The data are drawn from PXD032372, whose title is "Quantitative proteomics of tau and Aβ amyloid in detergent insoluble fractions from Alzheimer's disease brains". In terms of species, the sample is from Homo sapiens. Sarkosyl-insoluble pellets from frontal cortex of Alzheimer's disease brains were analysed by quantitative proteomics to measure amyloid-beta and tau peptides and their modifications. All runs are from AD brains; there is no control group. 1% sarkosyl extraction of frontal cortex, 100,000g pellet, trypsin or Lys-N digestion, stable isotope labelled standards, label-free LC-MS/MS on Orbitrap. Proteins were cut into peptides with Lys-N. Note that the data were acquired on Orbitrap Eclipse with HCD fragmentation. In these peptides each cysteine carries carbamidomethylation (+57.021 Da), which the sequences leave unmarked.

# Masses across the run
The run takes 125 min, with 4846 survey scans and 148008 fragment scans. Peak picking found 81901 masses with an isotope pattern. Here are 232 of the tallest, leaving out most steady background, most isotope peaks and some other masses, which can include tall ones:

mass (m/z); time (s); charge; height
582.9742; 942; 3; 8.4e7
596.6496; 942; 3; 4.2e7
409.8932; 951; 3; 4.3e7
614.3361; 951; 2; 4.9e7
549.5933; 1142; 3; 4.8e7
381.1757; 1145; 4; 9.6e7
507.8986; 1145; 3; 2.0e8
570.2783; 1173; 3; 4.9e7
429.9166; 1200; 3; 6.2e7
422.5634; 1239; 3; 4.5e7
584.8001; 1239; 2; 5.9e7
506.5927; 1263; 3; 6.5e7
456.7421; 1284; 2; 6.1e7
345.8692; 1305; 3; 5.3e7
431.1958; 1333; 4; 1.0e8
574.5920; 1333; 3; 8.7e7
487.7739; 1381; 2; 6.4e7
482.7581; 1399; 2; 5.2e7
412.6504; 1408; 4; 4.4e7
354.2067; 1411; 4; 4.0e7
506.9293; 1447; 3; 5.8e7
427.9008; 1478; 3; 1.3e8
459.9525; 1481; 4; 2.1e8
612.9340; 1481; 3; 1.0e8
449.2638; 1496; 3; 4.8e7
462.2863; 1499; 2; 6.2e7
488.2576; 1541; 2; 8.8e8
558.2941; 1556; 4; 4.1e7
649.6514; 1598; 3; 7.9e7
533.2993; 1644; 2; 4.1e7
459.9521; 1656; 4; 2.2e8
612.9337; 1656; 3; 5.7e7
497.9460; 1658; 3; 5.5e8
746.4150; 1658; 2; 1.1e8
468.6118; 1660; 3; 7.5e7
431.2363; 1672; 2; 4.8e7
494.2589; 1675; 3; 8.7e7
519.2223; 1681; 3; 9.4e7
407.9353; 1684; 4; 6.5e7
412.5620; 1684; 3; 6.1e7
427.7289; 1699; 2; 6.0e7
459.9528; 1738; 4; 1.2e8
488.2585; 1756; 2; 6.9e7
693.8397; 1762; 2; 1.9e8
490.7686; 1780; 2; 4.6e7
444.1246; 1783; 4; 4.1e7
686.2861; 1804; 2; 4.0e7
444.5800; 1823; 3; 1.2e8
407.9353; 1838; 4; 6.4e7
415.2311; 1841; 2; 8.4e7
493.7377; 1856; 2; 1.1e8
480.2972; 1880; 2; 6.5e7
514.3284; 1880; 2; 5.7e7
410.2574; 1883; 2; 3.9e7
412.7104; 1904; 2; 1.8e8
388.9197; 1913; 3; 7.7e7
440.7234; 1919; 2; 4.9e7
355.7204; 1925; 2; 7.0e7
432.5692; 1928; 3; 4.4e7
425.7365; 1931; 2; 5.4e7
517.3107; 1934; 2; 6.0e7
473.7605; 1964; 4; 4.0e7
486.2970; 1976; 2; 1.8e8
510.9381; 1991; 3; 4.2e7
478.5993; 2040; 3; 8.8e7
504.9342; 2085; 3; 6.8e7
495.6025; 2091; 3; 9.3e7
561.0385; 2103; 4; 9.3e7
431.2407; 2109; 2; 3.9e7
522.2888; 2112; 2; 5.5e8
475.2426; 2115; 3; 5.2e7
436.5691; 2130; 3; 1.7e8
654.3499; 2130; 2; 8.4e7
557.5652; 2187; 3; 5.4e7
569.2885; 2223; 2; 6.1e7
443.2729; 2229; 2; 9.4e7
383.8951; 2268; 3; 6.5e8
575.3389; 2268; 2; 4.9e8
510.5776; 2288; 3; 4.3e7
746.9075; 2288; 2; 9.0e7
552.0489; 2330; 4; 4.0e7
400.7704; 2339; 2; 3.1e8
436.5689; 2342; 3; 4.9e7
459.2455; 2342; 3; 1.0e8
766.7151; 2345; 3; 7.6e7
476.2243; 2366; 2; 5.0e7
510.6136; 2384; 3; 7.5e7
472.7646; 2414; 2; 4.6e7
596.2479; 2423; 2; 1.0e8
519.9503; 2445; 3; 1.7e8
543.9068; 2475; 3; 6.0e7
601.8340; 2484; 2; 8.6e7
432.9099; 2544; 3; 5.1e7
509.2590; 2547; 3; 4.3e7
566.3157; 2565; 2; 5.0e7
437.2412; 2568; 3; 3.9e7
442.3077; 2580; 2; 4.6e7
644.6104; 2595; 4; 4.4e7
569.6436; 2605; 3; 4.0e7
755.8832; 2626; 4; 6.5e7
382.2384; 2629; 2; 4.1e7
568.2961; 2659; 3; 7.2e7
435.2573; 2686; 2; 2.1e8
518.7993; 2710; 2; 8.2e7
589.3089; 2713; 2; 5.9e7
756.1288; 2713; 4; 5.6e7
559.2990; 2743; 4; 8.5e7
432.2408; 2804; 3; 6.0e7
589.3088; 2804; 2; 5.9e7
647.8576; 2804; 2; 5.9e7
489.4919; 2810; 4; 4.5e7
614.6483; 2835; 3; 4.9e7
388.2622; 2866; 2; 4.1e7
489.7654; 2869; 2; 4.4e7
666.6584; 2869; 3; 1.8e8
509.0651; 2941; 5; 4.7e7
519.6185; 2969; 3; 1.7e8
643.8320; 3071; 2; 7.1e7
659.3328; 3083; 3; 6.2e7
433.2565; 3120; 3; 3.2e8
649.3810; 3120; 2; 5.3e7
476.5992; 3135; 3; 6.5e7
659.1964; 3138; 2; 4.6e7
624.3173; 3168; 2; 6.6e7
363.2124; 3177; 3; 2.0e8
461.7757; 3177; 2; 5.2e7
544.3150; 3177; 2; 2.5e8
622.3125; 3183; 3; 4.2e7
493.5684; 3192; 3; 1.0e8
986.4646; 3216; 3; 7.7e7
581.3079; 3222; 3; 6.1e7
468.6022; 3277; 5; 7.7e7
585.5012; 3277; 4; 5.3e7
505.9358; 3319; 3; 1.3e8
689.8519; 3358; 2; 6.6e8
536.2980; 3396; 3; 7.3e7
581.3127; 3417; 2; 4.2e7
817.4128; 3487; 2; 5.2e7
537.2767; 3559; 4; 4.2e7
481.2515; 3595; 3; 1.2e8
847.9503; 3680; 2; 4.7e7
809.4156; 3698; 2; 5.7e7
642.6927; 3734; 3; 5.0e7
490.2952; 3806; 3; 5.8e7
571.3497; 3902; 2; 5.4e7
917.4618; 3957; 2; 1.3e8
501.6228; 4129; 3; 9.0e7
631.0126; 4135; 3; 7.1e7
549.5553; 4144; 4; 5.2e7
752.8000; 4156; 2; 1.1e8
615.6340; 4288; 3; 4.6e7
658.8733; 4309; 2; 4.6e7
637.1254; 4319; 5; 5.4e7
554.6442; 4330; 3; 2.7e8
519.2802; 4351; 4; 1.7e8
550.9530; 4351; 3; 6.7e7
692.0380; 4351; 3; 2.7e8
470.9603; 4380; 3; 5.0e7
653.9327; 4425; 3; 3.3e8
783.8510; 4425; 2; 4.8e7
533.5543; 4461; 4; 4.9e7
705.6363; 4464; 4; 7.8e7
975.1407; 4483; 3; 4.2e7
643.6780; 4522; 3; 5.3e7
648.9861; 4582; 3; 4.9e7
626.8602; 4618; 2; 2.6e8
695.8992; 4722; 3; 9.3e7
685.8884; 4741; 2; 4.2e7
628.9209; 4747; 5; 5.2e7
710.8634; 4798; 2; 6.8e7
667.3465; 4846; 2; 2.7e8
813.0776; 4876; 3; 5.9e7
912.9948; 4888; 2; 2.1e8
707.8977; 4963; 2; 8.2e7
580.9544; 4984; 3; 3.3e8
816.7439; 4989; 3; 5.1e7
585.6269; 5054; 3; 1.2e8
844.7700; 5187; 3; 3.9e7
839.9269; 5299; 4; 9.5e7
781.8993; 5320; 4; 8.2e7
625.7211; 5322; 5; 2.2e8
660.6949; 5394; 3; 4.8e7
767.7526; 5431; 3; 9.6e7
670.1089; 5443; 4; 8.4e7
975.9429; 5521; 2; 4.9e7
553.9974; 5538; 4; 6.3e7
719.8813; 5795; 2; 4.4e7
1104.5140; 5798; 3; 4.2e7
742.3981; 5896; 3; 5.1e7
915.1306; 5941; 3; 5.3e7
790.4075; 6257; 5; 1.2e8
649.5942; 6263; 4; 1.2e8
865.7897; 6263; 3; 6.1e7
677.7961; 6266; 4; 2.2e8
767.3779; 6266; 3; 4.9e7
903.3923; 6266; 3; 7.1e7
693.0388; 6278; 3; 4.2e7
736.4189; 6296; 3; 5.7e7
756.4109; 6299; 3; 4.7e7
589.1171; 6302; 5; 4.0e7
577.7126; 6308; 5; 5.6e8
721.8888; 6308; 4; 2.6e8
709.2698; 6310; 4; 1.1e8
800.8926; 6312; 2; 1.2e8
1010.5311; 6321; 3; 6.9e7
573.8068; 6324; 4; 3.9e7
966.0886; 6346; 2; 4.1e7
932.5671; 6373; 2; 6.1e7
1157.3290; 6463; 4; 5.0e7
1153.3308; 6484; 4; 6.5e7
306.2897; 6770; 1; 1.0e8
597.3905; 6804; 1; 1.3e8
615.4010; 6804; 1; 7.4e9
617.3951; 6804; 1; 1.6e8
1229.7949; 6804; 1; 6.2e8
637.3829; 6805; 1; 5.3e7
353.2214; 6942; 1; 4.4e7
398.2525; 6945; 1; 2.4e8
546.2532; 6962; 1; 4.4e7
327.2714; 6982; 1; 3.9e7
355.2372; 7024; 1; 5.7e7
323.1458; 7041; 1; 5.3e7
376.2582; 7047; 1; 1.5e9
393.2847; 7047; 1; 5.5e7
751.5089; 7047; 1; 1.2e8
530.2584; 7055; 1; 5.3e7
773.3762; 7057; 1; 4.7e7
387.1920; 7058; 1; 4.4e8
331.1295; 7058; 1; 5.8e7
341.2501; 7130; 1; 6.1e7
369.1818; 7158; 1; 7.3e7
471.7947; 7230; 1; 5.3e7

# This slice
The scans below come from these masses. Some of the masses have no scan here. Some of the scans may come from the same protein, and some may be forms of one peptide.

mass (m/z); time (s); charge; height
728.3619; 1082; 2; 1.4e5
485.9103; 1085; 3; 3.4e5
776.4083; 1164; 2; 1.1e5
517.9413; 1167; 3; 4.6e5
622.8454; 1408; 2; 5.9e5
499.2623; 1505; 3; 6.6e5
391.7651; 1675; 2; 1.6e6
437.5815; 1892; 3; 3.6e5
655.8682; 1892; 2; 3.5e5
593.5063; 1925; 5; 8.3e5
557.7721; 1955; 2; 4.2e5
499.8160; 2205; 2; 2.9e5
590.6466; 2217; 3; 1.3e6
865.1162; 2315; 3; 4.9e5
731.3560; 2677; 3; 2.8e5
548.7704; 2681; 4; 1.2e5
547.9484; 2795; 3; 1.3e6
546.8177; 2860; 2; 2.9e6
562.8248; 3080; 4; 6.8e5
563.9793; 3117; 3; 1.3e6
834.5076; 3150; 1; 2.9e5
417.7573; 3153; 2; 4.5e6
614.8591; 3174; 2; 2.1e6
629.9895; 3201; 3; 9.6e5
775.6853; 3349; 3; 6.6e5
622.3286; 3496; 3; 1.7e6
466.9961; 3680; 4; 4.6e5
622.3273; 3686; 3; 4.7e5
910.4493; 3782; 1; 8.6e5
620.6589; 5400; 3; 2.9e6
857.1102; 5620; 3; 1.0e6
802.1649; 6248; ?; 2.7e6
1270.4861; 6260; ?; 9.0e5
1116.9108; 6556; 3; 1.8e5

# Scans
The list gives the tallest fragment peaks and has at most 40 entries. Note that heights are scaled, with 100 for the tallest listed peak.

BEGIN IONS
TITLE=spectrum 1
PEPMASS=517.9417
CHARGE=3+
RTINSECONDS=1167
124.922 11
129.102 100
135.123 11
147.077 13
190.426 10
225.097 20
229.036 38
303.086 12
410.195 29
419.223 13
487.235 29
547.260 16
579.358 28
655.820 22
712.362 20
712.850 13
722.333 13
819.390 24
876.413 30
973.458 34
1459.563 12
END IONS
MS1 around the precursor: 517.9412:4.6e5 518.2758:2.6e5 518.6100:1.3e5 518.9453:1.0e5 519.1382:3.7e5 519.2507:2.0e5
Marked peaks:
ion	m/z
y1+ +Q	147.077
y4+ +SKG	419.223
y7+ +SSE	722.333
y8+ +P	819.390
y8++	410.195
y9+ +G	876.413
y10+ +P	973.458
y10++	487.235
y13++ +ISH	655.820
y14++ +I	712.362
b5+	579.358
internal-SH	225.097
Proposed sequence: KIISHPGPSSESKGQ (confidence 99%)

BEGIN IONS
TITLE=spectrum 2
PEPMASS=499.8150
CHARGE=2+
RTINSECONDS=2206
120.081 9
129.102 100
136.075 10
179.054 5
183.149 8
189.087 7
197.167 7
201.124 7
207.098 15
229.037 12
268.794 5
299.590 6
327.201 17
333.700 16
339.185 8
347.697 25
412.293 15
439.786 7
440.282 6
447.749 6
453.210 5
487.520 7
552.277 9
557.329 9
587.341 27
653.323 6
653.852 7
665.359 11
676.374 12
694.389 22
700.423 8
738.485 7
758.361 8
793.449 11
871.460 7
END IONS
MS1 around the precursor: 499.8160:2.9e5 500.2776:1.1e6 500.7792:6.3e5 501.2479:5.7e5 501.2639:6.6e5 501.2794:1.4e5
Marked peaks:
ion	m/z
y5+	587.341
y6+ +L	700.423
b4+	412.293
b7+ +PTK	738.485
Proposed sequence: KAVLPTKLE (confidence 90%)

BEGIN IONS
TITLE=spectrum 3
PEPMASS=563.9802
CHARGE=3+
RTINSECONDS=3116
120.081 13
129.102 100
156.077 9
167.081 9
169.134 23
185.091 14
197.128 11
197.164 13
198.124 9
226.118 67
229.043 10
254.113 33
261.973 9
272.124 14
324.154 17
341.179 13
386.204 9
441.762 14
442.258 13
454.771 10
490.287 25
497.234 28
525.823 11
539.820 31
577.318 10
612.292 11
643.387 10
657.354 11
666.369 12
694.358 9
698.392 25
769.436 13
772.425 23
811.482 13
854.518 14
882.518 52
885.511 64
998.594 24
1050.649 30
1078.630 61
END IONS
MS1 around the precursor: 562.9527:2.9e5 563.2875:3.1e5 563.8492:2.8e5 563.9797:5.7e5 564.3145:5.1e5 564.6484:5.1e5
Marked peaks:
ion	m/z
y3+ +PQP	341.179
y6+ +PSS	612.292
b7+	698.392
b8+ +L	811.482
b9+ +A	882.518
b9++	441.762
b10++ +P	490.287
b11+ +V	1078.630
b11++	539.820
y2-H2O+	226.118
y3-NH3+	324.154
y5-H2O+	497.234
y16-H2O++	772.425
b14-H2O++	666.369
a9+	854.518
internal-PSS-H2O	254.113
internal-PSS	272.124
Proposed sequence: KRALGGDLAPVPSSPQP (confidence 90%)

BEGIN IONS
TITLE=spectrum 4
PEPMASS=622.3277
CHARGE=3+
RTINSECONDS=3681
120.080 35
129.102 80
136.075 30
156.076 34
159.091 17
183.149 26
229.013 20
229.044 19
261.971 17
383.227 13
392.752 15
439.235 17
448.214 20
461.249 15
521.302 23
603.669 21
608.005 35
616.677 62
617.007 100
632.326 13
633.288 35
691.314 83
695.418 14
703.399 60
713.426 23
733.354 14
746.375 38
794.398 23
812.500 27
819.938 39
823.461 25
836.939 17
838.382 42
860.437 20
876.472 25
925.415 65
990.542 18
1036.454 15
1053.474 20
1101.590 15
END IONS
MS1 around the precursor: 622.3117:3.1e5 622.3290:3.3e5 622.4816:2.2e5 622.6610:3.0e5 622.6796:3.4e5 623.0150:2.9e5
Marked peaks:
ion	m/z
y4+	448.214
y6+ +GW	691.314
y7+ +F	838.382
y8+ +S	925.415
y9+ +Q	1053.474
b6+	713.426
b7+ +V	812.500
y9-NH3+	1036.454
b6-H2O+	695.418
immonium F	120.080
immonium W	159.091
Proposed sequence: KRLDVTVQSFGWSDRA (confidence 90%)

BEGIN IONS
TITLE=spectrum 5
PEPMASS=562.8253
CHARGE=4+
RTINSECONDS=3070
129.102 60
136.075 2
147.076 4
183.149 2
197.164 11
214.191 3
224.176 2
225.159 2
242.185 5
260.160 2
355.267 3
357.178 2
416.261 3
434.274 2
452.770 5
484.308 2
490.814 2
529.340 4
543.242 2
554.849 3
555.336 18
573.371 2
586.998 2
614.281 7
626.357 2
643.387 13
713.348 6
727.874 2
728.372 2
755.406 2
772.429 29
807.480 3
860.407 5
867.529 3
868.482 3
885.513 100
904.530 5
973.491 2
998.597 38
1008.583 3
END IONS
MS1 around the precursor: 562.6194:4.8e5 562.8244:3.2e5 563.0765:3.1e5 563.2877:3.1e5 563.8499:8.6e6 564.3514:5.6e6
Marked peaks:
ion	m/z
y5+	573.371
y7+ +PH	807.480
y8+ +P	904.530
y8++	452.770
y17+++	586.998
immonium Y	136.075
Proposed sequence: KVVYPSKADLATAPPHVTVVR (confidence 60%)

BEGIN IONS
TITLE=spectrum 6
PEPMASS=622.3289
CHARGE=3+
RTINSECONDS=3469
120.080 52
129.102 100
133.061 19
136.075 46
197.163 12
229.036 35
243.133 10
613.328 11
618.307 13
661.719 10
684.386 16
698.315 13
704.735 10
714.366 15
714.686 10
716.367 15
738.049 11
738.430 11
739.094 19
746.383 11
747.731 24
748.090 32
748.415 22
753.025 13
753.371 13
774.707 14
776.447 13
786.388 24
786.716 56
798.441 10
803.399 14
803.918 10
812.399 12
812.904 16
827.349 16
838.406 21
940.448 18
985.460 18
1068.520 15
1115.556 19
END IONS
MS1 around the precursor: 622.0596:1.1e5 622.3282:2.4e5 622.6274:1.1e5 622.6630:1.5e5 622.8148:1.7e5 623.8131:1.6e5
Marked peaks:
ion	m/z
y5+	698.315
y6+ +E	827.349
y7+ +I	940.448
y8+ +Q	1068.520
y13++	812.399
b6+	684.386
y13-H2O++	803.399
y13++ 13C	812.904
Proposed sequence: KLEAELLQIEERHQE (confidence 90%)

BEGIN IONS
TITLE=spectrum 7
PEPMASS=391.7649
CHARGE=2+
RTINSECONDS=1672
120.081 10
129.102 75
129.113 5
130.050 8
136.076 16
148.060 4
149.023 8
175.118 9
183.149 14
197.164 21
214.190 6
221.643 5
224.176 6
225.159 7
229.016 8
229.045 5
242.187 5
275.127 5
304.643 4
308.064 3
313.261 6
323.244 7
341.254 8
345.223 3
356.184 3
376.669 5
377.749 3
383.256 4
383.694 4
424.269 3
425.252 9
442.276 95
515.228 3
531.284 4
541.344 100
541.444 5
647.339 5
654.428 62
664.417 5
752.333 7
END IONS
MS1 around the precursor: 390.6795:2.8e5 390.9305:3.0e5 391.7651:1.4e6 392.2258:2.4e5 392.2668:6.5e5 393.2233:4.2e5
Marked peaks:
ion	m/z
y1+ +R	175.118
y3+ +LG	345.223
y4+ +P	442.276
y4++	221.643
y5+ +V	541.344
y6+ +I	654.428
b2+ +KI	242.187
b3+ +V	341.254
y4-H2O+	424.269
y4-NH3+	425.252
b2-H2O+	224.176
b2-NH3+	225.159
b3-H2O+	323.244
a2+	214.190
a3+	313.261
precursor-NH3++	383.256
immonium R	129.113
Proposed sequence: KIVPLGR (confidence 98%)

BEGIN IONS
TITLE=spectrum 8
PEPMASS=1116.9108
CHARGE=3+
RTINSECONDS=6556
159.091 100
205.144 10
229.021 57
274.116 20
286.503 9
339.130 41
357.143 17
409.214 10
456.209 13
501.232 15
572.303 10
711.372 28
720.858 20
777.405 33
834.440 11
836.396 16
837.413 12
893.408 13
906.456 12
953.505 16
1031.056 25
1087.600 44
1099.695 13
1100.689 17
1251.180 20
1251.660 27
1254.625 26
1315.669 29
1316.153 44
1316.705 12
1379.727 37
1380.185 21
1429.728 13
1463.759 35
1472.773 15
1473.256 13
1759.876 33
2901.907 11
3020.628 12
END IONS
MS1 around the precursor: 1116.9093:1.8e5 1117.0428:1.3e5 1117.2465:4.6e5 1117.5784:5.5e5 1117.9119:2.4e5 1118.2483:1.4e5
Marked peaks:
ion	m/z
b5+	501.232
b7+ +PL	711.372
b12+	1254.625
b13++ +W	720.858
b14++ +L	777.405
b19++	1031.056
b20++ +I	1087.600
b23++ +PTE	1251.180
b24++ +E	1315.669
b25++ +Q	1379.727
b27++ +VS	1472.773
b18-H2O++	953.505
b27-H2O++	1463.759
immonium W	159.091
Proposed sequence: KGGEEPLPEGLFWLLVTGHIPTEEQVSWLS (confidence 90%)

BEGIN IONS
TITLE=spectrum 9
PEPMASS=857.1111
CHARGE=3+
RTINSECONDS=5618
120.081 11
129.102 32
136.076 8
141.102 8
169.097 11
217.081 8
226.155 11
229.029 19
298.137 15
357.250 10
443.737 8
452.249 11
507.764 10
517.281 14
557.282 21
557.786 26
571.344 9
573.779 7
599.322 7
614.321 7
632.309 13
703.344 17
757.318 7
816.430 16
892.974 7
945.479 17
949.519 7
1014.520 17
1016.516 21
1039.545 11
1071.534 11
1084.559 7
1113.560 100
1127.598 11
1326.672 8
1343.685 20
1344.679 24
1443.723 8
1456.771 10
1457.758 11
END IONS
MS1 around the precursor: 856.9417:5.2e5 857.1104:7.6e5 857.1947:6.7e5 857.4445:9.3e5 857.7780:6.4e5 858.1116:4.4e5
Marked peaks:
ion	m/z
y3+ +PKL	357.250
y4+ +C	517.281
y5+ +D	632.309
y6+ +A	703.344
y7+ +L	816.430
y8+ +E	945.479
y9+ +A	1016.516
y10+ +P	1113.560
y10++	557.282
b5+	571.344
b8++ +SNN	443.737
b9+ +Q	1014.520
b9++	507.764
b10+ +L	1127.598
b12+ +SE	1343.685
b13+ +I	1456.771
b12-NH3+	1326.672
internal-PA-CO	141.102
internal-PA	169.097
internal-SE	217.081
internal-PK	226.155
y10++ 13C	557.786
b12+ 13C	1344.679
Proposed sequence: KTLDLSNNQLSEIPAELADCPKL (confidence 99%)

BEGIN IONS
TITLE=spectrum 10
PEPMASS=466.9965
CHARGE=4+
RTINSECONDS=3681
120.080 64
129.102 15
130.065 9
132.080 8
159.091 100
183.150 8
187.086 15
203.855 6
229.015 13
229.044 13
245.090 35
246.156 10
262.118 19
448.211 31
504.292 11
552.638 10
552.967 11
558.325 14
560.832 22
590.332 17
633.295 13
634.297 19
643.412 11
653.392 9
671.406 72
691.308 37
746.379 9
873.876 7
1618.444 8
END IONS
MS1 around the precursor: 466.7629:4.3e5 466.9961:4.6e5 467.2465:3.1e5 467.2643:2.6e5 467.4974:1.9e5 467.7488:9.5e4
Marked peaks:
ion	m/z
y2+ +RA	246.156
y4+ +SD	448.211
y5+ +W	634.297
y6+ +G	691.308
immonium F	120.080
immonium W	159.091
Proposed sequence: KRLDVTVQSFGWSDRA (confidence 90%)

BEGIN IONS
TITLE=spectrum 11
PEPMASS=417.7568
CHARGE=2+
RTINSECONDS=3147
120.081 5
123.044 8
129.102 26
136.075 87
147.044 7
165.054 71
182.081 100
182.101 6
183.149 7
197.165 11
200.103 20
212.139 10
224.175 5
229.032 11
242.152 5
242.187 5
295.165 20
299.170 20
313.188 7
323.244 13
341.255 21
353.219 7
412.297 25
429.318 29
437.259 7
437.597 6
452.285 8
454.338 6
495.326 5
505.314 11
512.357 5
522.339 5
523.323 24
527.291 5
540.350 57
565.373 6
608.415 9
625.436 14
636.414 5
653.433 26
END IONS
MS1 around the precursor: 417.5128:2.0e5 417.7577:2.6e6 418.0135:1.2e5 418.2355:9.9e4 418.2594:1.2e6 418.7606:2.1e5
Marked peaks:
ion	m/z
y1+ +Y	182.081
y2+ +L	295.165
b2+ +KL	242.187
b3+ +V	341.255
b4+ +A	412.297
b5+ +Q	540.350
b6+ +L	653.433
b2-H2O+	224.175
b3-H2O+	323.244
b5-H2O+	522.339
b5-NH3+	523.323
b6-NH3+	636.414
a5+	512.357
a6+	625.436
internal-AQ	200.103
internal-QL	242.152
internal-VAQ	299.170
internal-AQL	313.188
immonium Y	136.075
Proposed sequence: KLVAQLY (confidence 90%)

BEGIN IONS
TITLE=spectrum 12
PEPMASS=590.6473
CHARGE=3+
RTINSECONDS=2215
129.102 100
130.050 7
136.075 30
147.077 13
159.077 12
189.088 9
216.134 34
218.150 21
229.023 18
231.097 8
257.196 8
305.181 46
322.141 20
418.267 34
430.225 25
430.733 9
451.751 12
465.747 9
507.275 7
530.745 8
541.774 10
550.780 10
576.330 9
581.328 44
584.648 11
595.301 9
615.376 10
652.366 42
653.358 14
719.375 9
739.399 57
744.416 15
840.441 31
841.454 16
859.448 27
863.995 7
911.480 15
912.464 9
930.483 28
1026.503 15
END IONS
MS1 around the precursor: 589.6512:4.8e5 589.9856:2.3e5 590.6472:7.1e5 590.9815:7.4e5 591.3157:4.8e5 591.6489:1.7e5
Marked peaks:
ion	m/z
y2+ +KA	218.150
y3+ +S	305.181
y4+ +I	418.267
y5+ +Y	581.328
y6+ +A	652.366
y7+ +S	739.399
y8+ +T	840.441
y9+ +A	911.480
y10+ +D	1026.503
b2+ +KK	257.196
b2++	129.102
b6+	615.376
b7+ +E	744.416
b8+ +D	859.448
b8++	430.225
b9+ +A	930.483
b9++	465.747
b12++ +TSA	595.301
b9-H2O+	912.464
b11-H2O++	550.780
precursor-H2O+++	584.648
internal-SA	159.077
internal-SK	216.134
internal-TE	231.097
internal-SAY	322.141
immonium Y	136.075
Proposed sequence: KKGLSTEDATSAYISKA (confidence 99%)

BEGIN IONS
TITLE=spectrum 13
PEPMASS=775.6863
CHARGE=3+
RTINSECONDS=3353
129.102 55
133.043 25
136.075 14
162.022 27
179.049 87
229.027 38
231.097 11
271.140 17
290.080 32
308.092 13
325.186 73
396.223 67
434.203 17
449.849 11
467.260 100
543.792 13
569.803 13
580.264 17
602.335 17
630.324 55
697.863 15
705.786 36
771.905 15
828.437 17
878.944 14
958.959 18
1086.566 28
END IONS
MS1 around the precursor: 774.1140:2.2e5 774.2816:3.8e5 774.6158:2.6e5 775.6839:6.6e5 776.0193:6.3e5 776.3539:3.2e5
Marked peaks:
ion	m/z
y1+ +C	179.049
y2+ +E	308.092
b10+	1086.566
b10++	543.792
b13++ +PPN	697.863
b15++ +FN	828.437
b16++ +T	878.944
b17++ +C	958.959
y2-H2O+	290.080
immonium C(cam)	133.043
Proposed sequence: KTELNIGSKDPPNFNTCTEC (confidence 90%)

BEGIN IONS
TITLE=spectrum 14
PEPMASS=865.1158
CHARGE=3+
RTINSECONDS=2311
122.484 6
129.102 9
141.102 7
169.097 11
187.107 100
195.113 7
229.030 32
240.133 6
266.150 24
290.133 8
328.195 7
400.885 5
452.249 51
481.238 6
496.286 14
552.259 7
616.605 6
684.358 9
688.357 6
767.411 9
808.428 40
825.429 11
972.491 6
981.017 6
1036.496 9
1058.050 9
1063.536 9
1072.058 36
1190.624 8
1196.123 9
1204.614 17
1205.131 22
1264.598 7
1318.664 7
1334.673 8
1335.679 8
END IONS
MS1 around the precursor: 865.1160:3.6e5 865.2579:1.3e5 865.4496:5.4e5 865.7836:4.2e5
Marked peaks:
ion	m/z
y2+ +PA	187.107
y5+ +PPA	452.249
b3+ +KQA	328.195
b5+ +PA	496.286
b8+ +PSQ	808.428
b12+	1190.624
b13+ +Q	1318.664
b14++ +G	688.357
y2-H2O+	169.097
b2-NH3+	240.133
internal-PP	195.113
internal-PAP	266.150
internal-PAPSQ	481.238
Proposed sequence: KQAPAPSQPPTSQGPPKSTGQAPPAPA (confidence 90%)

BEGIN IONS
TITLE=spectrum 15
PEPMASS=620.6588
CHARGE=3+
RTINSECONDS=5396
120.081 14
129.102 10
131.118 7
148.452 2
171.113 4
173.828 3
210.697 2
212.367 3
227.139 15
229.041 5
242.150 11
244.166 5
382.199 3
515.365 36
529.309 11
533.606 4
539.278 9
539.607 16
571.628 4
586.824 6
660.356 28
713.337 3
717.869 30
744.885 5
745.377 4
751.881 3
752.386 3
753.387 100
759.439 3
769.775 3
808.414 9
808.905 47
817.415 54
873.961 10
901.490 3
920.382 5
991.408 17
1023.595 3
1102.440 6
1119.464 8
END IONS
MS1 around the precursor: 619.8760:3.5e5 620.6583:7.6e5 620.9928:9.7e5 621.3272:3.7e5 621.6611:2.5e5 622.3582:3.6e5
Marked peaks:
ion	m/z
y4+	515.365
y6+ +ED	759.439
y9++ +RAA	529.309
y10++ +D	586.824
y11++ +F	660.356
y12++ +D	717.869
y13++ +A	753.387
y14++ +Q	817.415
y15++ +L	873.961
b2+ +[Acetyl]-AL	227.139
y14-H2O++	808.414
y14-NH3++	808.905
internal-LQ	242.150
immonium F	120.081
Proposed sequence: [Acetyl]-ALQADFDRAAEDVRKL (confidence 99%)

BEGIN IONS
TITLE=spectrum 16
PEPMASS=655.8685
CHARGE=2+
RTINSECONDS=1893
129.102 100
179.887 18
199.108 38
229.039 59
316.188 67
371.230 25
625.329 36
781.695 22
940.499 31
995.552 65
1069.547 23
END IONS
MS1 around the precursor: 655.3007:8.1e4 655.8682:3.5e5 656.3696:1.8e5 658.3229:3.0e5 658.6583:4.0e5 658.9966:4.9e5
Marked peaks:
ion	m/z
y3+ +PTV	316.188
y9+	940.499
y10+ +E	1069.547
b3+ +KLE	371.230
b9+	995.552
internal-PT	199.108
internal-PKAEQA	625.329
Proposed sequence: KLEPKAEQAPTV (confidence 90%)

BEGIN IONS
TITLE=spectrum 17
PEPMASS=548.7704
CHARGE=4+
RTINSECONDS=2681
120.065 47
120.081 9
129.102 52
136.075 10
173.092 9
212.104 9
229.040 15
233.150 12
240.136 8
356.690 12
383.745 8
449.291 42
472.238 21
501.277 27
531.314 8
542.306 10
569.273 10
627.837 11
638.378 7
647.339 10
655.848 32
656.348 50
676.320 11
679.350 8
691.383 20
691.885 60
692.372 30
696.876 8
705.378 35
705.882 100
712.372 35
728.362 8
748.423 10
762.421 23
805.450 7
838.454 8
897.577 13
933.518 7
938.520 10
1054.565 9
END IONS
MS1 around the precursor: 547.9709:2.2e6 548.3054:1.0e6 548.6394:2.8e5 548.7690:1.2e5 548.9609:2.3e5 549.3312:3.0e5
Marked peaks:
ion	m/z
y1+ +T	120.065
y7+	679.350
y11++	569.273
y13++ +DV	676.320
b7+	728.362
immonium F	120.081
Proposed sequence: KAQEAEALDVSFSHASSSART (confidence 90%)

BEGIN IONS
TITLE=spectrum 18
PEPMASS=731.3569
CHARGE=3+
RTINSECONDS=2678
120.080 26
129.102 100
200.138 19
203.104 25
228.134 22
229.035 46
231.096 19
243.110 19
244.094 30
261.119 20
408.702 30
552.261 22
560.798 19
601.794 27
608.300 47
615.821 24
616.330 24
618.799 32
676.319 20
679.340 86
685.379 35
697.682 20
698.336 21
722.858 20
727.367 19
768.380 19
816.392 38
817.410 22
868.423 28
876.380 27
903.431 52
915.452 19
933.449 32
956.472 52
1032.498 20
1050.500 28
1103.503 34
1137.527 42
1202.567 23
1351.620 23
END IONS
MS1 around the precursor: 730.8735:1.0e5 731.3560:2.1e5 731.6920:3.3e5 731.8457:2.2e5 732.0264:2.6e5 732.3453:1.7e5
Marked peaks:
ion	m/z
y6+	608.300
y7+ +A	679.340
y8+ +H	816.392
y8++	408.702
y9+ +S	903.431
y10+ +F	1050.500
y11+ +S	1137.527
y12++ +V	618.799
y13+ +D	1351.620
y13++	676.319
y15++ +AL	768.380
y17++ +AE	868.423
y20++ +AQE	1032.498
b2+ +KA	200.138
b9+	956.472
immonium F	120.080
Proposed sequence: KAQEAEALDVSFSHASSSART (confidence 99%)

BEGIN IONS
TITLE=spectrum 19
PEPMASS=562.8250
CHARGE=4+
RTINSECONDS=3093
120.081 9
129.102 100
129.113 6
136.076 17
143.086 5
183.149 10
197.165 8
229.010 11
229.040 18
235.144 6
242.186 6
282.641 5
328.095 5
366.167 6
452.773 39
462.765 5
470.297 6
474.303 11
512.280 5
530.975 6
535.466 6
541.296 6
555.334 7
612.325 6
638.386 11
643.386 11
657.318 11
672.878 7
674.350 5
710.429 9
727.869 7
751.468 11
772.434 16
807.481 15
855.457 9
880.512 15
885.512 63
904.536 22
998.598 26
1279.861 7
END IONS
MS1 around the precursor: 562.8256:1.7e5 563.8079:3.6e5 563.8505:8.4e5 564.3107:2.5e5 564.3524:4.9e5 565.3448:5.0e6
Marked peaks:
ion	m/z
y4+	474.303
y6+ +HV	710.429
y7+ +P	807.481
y8+ +P	904.536
y8++	452.773
b13++	672.878
immonium R	129.113
immonium Y	136.076
Proposed sequence: KVVYPSKADLATAPPHVTVVR (confidence 60%)
Likely also present: KEVLPALENN/2 at m/z 563.81, with b4+ 470.297, b6+ 638.386, y6+ 657.318, b7+ 751.468, b8+ 880.512

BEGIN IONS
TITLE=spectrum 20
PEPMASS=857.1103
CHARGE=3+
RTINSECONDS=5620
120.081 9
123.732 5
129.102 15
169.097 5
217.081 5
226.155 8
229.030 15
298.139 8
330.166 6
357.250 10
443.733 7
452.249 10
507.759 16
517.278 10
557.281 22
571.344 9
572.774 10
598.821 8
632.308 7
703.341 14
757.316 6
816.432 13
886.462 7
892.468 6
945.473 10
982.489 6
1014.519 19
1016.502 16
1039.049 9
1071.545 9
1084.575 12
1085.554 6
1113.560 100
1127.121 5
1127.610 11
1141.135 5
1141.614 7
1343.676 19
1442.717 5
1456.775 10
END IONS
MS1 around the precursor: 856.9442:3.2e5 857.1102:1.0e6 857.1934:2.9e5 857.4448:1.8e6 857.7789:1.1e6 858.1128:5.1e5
Same precursor as scan 9 and at about the same time. The peaks in common include scan 9's y4+, y5+, y6+, y7+, y8+, y9+, y10+ and y10++.
Marked peaks:
ion	m/z
y3+ +PKL	357.250
y4+ +C	517.278
y5+ +D	632.308
y6+ +A	703.341
y7+ +L	816.432
y8+ +E	945.473
y9+ +A	1016.502
y10+ +P	1113.560
y10++	557.281
y13+ +SEI	1442.717
b5+	571.344
b8+ +SNN	886.462
b8++	443.733
b9+ +Q	1014.519
b9++	507.759
b10+ +L	1127.610
b12+ +SE	1343.676
b13+ +I	1456.775
b11-H2O++	598.821
internal-PA	169.097
internal-SE	217.081
internal-PK	226.155
internal-PAE	298.139
internal-TLD	330.166
Proposed sequence: KTLDLSNNQLSEIPAELADCPKL (confidence 99%)

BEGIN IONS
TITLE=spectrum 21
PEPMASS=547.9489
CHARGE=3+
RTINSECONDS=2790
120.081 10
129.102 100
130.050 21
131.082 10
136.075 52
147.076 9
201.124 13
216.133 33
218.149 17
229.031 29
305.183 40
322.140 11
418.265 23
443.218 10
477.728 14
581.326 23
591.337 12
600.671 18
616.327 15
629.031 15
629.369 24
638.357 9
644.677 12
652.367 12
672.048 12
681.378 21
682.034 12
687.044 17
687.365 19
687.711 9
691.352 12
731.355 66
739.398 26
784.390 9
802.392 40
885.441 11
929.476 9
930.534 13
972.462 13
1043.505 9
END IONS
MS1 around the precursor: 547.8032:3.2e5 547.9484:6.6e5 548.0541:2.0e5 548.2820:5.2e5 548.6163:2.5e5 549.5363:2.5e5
Against scan 12, this peptide measures about 128.10 Da lighter. The peaks in common include scan 12's y2+, y3+, y4+, y5+, y6+ and y7+. Moved by the same mass: scan 12's b7+ to 616.327 (b6+ here), b8+ to 731.355 (b7+ here), b9+ to 802.392 (b8+ here).
Marked peaks:
ion	m/z
y2+ +KA	218.149
y3+ +S	305.183
y4+ +I	418.265
y5+ +Y	581.326
y6+ +A	652.367
y7+ +S	739.398
b6+	616.327
b7+ +D	731.355
b8+ +A	802.392
y2-NH3+	201.124
b8-H2O+	784.390
b9-H2O+	885.441
b9-H2O++	443.218
b10-H2O+	972.462
b11-H2O+	1043.505
internal-SK	216.133
internal-SAY	322.140
immonium Y	136.075
Proposed sequence: KGLSTEDATSAYISKA (confidence 99%)

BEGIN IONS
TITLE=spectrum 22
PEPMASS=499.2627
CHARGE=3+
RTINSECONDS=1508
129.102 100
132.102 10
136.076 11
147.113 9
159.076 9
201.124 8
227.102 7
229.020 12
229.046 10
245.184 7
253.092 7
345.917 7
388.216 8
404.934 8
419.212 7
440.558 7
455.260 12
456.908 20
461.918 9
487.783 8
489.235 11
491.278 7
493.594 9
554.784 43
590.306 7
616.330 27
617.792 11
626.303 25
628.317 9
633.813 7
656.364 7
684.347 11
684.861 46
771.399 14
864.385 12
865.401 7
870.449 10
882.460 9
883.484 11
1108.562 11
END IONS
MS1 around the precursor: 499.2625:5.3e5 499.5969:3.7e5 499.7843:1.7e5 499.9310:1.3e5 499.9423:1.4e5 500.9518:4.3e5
Marked peaks:
ion	m/z
y1+ +L	132.102
y2+ +L	245.184
y7+	882.460
y9+ +PE	1108.562
y9++	554.784
y10++ +A	590.306
y11++ +S	633.813
y12++ +T	684.347
b4+	388.216
b11++	626.303
b11-NH3++	617.792
precursor-NH3+++	493.594
Proposed sequence: KTSAPEEQKHDLL (confidence 99%)

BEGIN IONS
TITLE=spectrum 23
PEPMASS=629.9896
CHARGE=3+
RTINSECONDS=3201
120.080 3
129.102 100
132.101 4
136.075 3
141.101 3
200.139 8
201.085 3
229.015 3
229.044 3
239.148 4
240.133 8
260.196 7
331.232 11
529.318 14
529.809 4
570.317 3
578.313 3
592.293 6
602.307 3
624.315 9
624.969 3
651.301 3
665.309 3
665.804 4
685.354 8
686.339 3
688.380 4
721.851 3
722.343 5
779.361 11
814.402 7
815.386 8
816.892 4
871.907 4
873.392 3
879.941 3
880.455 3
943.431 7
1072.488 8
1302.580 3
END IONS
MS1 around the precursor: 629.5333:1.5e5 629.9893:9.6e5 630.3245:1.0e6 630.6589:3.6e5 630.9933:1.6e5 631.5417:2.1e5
Marked peaks:
ion	m/z
y1+ +L	132.101
y2+ +K	260.196
y3+ +A	331.232
y6+ +EID	688.380
y10++	602.307
b5+	570.317
b6+ +D	685.354
b7+ +E	814.402
b8+ +E	943.431
b9+ +E	1072.488
b11++ +KE	665.309
b12++ +I	721.851
b13++ +D	779.361
y11-NH3++	651.301
y15-NH3++	871.907
b2-H2O+	239.148
b2-NH3+	240.133
b2-H2O++	120.080
precursor-NH3+++	624.315
Proposed sequence: KQAELDEEEKEIDAKL (confidence 99%)

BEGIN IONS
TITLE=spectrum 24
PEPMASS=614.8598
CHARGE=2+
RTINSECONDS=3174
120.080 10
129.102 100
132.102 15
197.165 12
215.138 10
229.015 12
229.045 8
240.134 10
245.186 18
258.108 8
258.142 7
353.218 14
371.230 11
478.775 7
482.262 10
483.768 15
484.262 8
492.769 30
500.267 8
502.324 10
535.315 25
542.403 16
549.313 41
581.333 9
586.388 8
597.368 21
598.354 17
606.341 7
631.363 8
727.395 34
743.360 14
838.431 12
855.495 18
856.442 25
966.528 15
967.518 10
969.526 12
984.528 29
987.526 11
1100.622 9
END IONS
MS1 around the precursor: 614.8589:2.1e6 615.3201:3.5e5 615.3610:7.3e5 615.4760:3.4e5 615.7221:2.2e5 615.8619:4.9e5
Marked peaks:
ion	m/z
y1+ +L	132.102
y2+ +L	245.186
y4+ +KE	502.324
y5+ +E	631.363
y8+ +EQV	987.526
y9+ +L	1100.622
b3+ +KLE	371.230
b5+ +QV	598.354
b6+ +E	727.395
b7+ +K	855.495
b8+ +E	984.528
b8++	492.769
b9++ +L	549.313
y8-H2O+	969.526
b3-H2O+	353.218
b4-NH3+	482.262
b5-NH3+	581.333
b8-H2O+	966.528
b8-NH3+	967.518
b8-H2O++	483.768
b8-NH3++	484.262
precursor-NH3++	606.341
internal-EK-H2O	240.134
internal-EQ	258.108
internal-EK	258.142
internal-EKEL	500.267
Proposed sequence: KLEQVEKELL (confidence 90%)

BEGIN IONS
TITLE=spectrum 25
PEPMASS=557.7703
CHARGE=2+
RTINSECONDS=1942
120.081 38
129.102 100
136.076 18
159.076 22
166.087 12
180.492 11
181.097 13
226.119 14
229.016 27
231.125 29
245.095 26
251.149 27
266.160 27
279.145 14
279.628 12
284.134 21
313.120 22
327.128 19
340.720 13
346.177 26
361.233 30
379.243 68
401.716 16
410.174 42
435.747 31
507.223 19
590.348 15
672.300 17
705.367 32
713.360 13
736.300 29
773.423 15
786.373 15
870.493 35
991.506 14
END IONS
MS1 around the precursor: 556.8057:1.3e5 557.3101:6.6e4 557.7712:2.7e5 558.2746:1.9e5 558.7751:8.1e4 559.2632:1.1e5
Marked peaks:
ion	m/z
y1+ +F	166.087
y2+ +M[Oxidation]	313.120
y3+ +P	410.174
y6+ +PND	736.300
b2+ +KH	266.160
b3+ +L	379.243
b5+ +PN	590.348
b6+ +D	705.367
b7++ +P	401.716
y3-CH4SO+	346.177
y6-CH4SO+	672.300
b3-H2O+	361.233
internal-PND	327.128
immonium F	120.081
Proposed sequence: KHLPNDPM[Oxidation]F (confidence 99%)

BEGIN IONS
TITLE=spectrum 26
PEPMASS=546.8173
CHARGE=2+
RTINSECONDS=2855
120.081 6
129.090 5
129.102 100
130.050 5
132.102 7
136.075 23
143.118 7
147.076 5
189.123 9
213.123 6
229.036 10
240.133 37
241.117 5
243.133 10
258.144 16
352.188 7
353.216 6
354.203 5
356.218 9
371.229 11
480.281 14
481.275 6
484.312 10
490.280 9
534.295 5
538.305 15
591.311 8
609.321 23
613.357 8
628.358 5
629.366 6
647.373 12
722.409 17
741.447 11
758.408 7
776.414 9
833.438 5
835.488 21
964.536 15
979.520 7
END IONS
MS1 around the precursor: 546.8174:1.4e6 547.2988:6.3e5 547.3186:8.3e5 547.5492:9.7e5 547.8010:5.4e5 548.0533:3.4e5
Marked peaks:
ion	m/z
y1+ +I	132.102
y2+ +G	189.123
y3+ +Y	352.188
y4+ +K	480.281
y5+ +E	609.321
y6+ +I	722.409
y7+ +L	835.488
y8+ +E	964.536
b2+ +KE	258.144
b3+ +L	371.229
b4+ +I	484.312
b5+ +E	613.357
b6+ +K	741.447
b8++ +YG	481.275
y5-H2O+	591.311
b2-H2O+	240.133
b2-NH3+	241.117
b3-H2O+	353.216
b3-NH3+	354.203
precursor-NH3++	538.305
internal-EL	243.133
internal-ELI	356.218
internal-IEKY	534.295
immonium Y	136.075
Proposed sequence: KELIEKYGI (confidence 99%)

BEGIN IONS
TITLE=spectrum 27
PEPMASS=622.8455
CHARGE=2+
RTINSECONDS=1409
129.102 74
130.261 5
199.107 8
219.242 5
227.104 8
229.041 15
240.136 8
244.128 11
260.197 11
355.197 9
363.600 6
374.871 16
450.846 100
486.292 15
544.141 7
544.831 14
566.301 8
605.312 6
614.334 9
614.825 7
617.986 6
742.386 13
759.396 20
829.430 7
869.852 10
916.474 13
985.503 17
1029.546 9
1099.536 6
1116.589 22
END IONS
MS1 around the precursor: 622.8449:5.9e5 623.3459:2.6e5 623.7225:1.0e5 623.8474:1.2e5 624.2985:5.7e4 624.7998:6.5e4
Marked peaks:
ion	m/z
y2+ +KI	260.197
y4+ +PE	486.292
y7+ +SQQ	829.430
y8+ +S	916.474
y9+ +I	1029.546
y10+ +S	1116.589
b7+	759.396
b9+ +PE	985.503
b2-NH3+	199.107
b7-NH3+	742.386
precursor-NH3++	614.334
internal-PEK	355.197
Proposed sequence: KSISSQQPEKI (confidence 99%)

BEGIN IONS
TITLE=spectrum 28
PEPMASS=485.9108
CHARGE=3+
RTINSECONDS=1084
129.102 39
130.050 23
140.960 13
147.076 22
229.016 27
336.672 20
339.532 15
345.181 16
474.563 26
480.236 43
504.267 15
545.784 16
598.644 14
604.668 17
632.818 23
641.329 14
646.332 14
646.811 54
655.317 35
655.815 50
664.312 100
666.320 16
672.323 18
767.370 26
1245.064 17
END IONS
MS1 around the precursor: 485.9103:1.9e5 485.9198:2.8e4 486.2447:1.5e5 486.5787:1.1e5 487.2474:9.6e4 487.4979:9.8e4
Marked peaks:
ion	m/z
y1+ +Q	147.076
y5+	666.320
y6+ +T	767.370
y11++	664.312
b6++	345.181
y1-NH3+	130.050
b6-NH3+	672.323
b6-NH3++	336.672
b11-NH3++	646.811
precursor-NH3+++	480.236
Proposed sequence: KSRTTDTFRSEQ (confidence 90%)

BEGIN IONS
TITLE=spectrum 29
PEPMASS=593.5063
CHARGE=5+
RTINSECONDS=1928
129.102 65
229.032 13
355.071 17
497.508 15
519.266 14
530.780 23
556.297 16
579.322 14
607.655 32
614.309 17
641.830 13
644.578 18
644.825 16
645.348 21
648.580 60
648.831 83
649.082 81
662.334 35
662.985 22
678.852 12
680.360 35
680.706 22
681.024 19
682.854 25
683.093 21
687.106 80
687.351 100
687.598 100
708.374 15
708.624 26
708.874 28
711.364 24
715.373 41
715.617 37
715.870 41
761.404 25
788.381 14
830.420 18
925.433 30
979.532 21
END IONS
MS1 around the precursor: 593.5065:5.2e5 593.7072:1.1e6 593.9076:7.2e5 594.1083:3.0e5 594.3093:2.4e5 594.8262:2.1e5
Marked peaks:
ion	m/z
y10+	979.532
y13++ +PPD	644.825
y20+++	680.360
b5+	614.309
b7+ +SS	788.381
b8+ +H	925.433
b18+++	662.334
Proposed sequence: KQELDSSHPPKQSGRPPDPGRPAQPGLS (confidence 60%)

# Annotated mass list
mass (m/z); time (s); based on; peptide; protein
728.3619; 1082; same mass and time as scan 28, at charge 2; KSRTTDTFRSEQ; PCLO
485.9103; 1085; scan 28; KSRTTDTFRSEQ; PCLO
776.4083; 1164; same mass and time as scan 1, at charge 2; KIISHPGPSSESKGQ; PCLO
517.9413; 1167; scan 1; KIISHPGPSSESKGQ; PCLO
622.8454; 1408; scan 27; KSISSQQPEKI; PCLO
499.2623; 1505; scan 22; KTSAPEEQKHDLL; PCLO
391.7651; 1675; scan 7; KIVPLGR; LRRC47
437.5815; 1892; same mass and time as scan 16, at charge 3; KLEPKAEQAPTV; PCLO
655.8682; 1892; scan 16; KLEPKAEQAPTV; PCLO
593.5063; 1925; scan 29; KQELDSSHPPKQSGRPPDPGRPAQPGLS (uncertain); PCLO, if the peptide is right
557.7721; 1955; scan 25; KHLPNDPM[Oxidation]F; CS
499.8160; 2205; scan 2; KAVLPTKLE; PCLO
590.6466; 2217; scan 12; KKGLSTEDATSAYISKA; ACBD7
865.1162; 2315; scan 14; KQAPAPSQPPTSQGPPKSTGQAPPAPA; PCLO
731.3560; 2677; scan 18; KAQEAEALDVSFSHASSSART; PCLO
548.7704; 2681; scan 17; KAQEAEALDVSFSHASSSART; PCLO
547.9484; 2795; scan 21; KGLSTEDATSAYISKA; ACBD7
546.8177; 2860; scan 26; KELIEKYGI; ACBD7
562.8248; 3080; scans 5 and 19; KVVYPSKADLATAPPHVTVVR (uncertain); LRRC47, if the peptide is right
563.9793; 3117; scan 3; KRALGGDLAPVPSSPQP; PCLO
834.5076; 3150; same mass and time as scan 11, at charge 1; KLVAQLY; CS
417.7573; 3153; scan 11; KLVAQLY; CS
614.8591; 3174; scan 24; KLEQVEKELL; -
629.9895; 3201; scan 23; KQAELDEEEKEIDAKL; PCLO (or a close relative)
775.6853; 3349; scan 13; KTELNIGSKDPPNFNTCTEC; PCLO
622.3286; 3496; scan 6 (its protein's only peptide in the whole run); KLEAELLQIEERHQE; SMARCE1 (rests on one peptide)
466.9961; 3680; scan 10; KRLDVTVQSFGWSDRA; FAM98B (or a close relative)
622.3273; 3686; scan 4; KRLDVTVQSFGWSDRA; FAM98B (or a close relative)
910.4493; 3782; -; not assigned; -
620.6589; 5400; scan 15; [Acetyl]-ALQADFDRAAEDVRKL; ACBD7
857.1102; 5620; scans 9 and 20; KTLDLSNNQLSEIPAELADCPKL; LRRC47
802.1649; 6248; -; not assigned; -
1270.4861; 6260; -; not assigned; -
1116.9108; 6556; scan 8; KGGEEPLPEGLFWLLVTGHIPTEEQVSWLS; CS

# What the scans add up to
- Scans 1, 2, 3, 13, 14, 16, 17, 18, 22, 23, 27 and 28: 11 peptides of Protein piccolo (PCLO, Q9Y6V0). These scans cover residues 112-123, 237-247, 643-659, 829-843, 965-991, 1007-1018, 1042-1050, 1063-1082, 1253-1265, 3783-3798 and 4317-4337 of its 5142 residues. 1 of the peptides could also come from a close relative. Scan 29 may belong here too.
- Scans 7, 9 and 20: 2 peptides of Leucine-rich repeat-containing protein 47 (LRRC47, Q8N1G4). These scans cover residues 205-227 and 398-404 of its 583 residues. Scans 5 and 19 may belong here too.
- Scans 8, 11 and 25: 3 peptides of Citrate synthase, mitochondrial (CS, O75390). These scans cover residues 109-138 and 366-381 of its 466 residues.
- Scans 12, 15, 21 and 26: 4 peptides of Acyl-CoA-binding domain-containing protein 7 (ACBD7, Q8N6N7). These scans cover residues 2-17 and 63-88 of its 88 residues.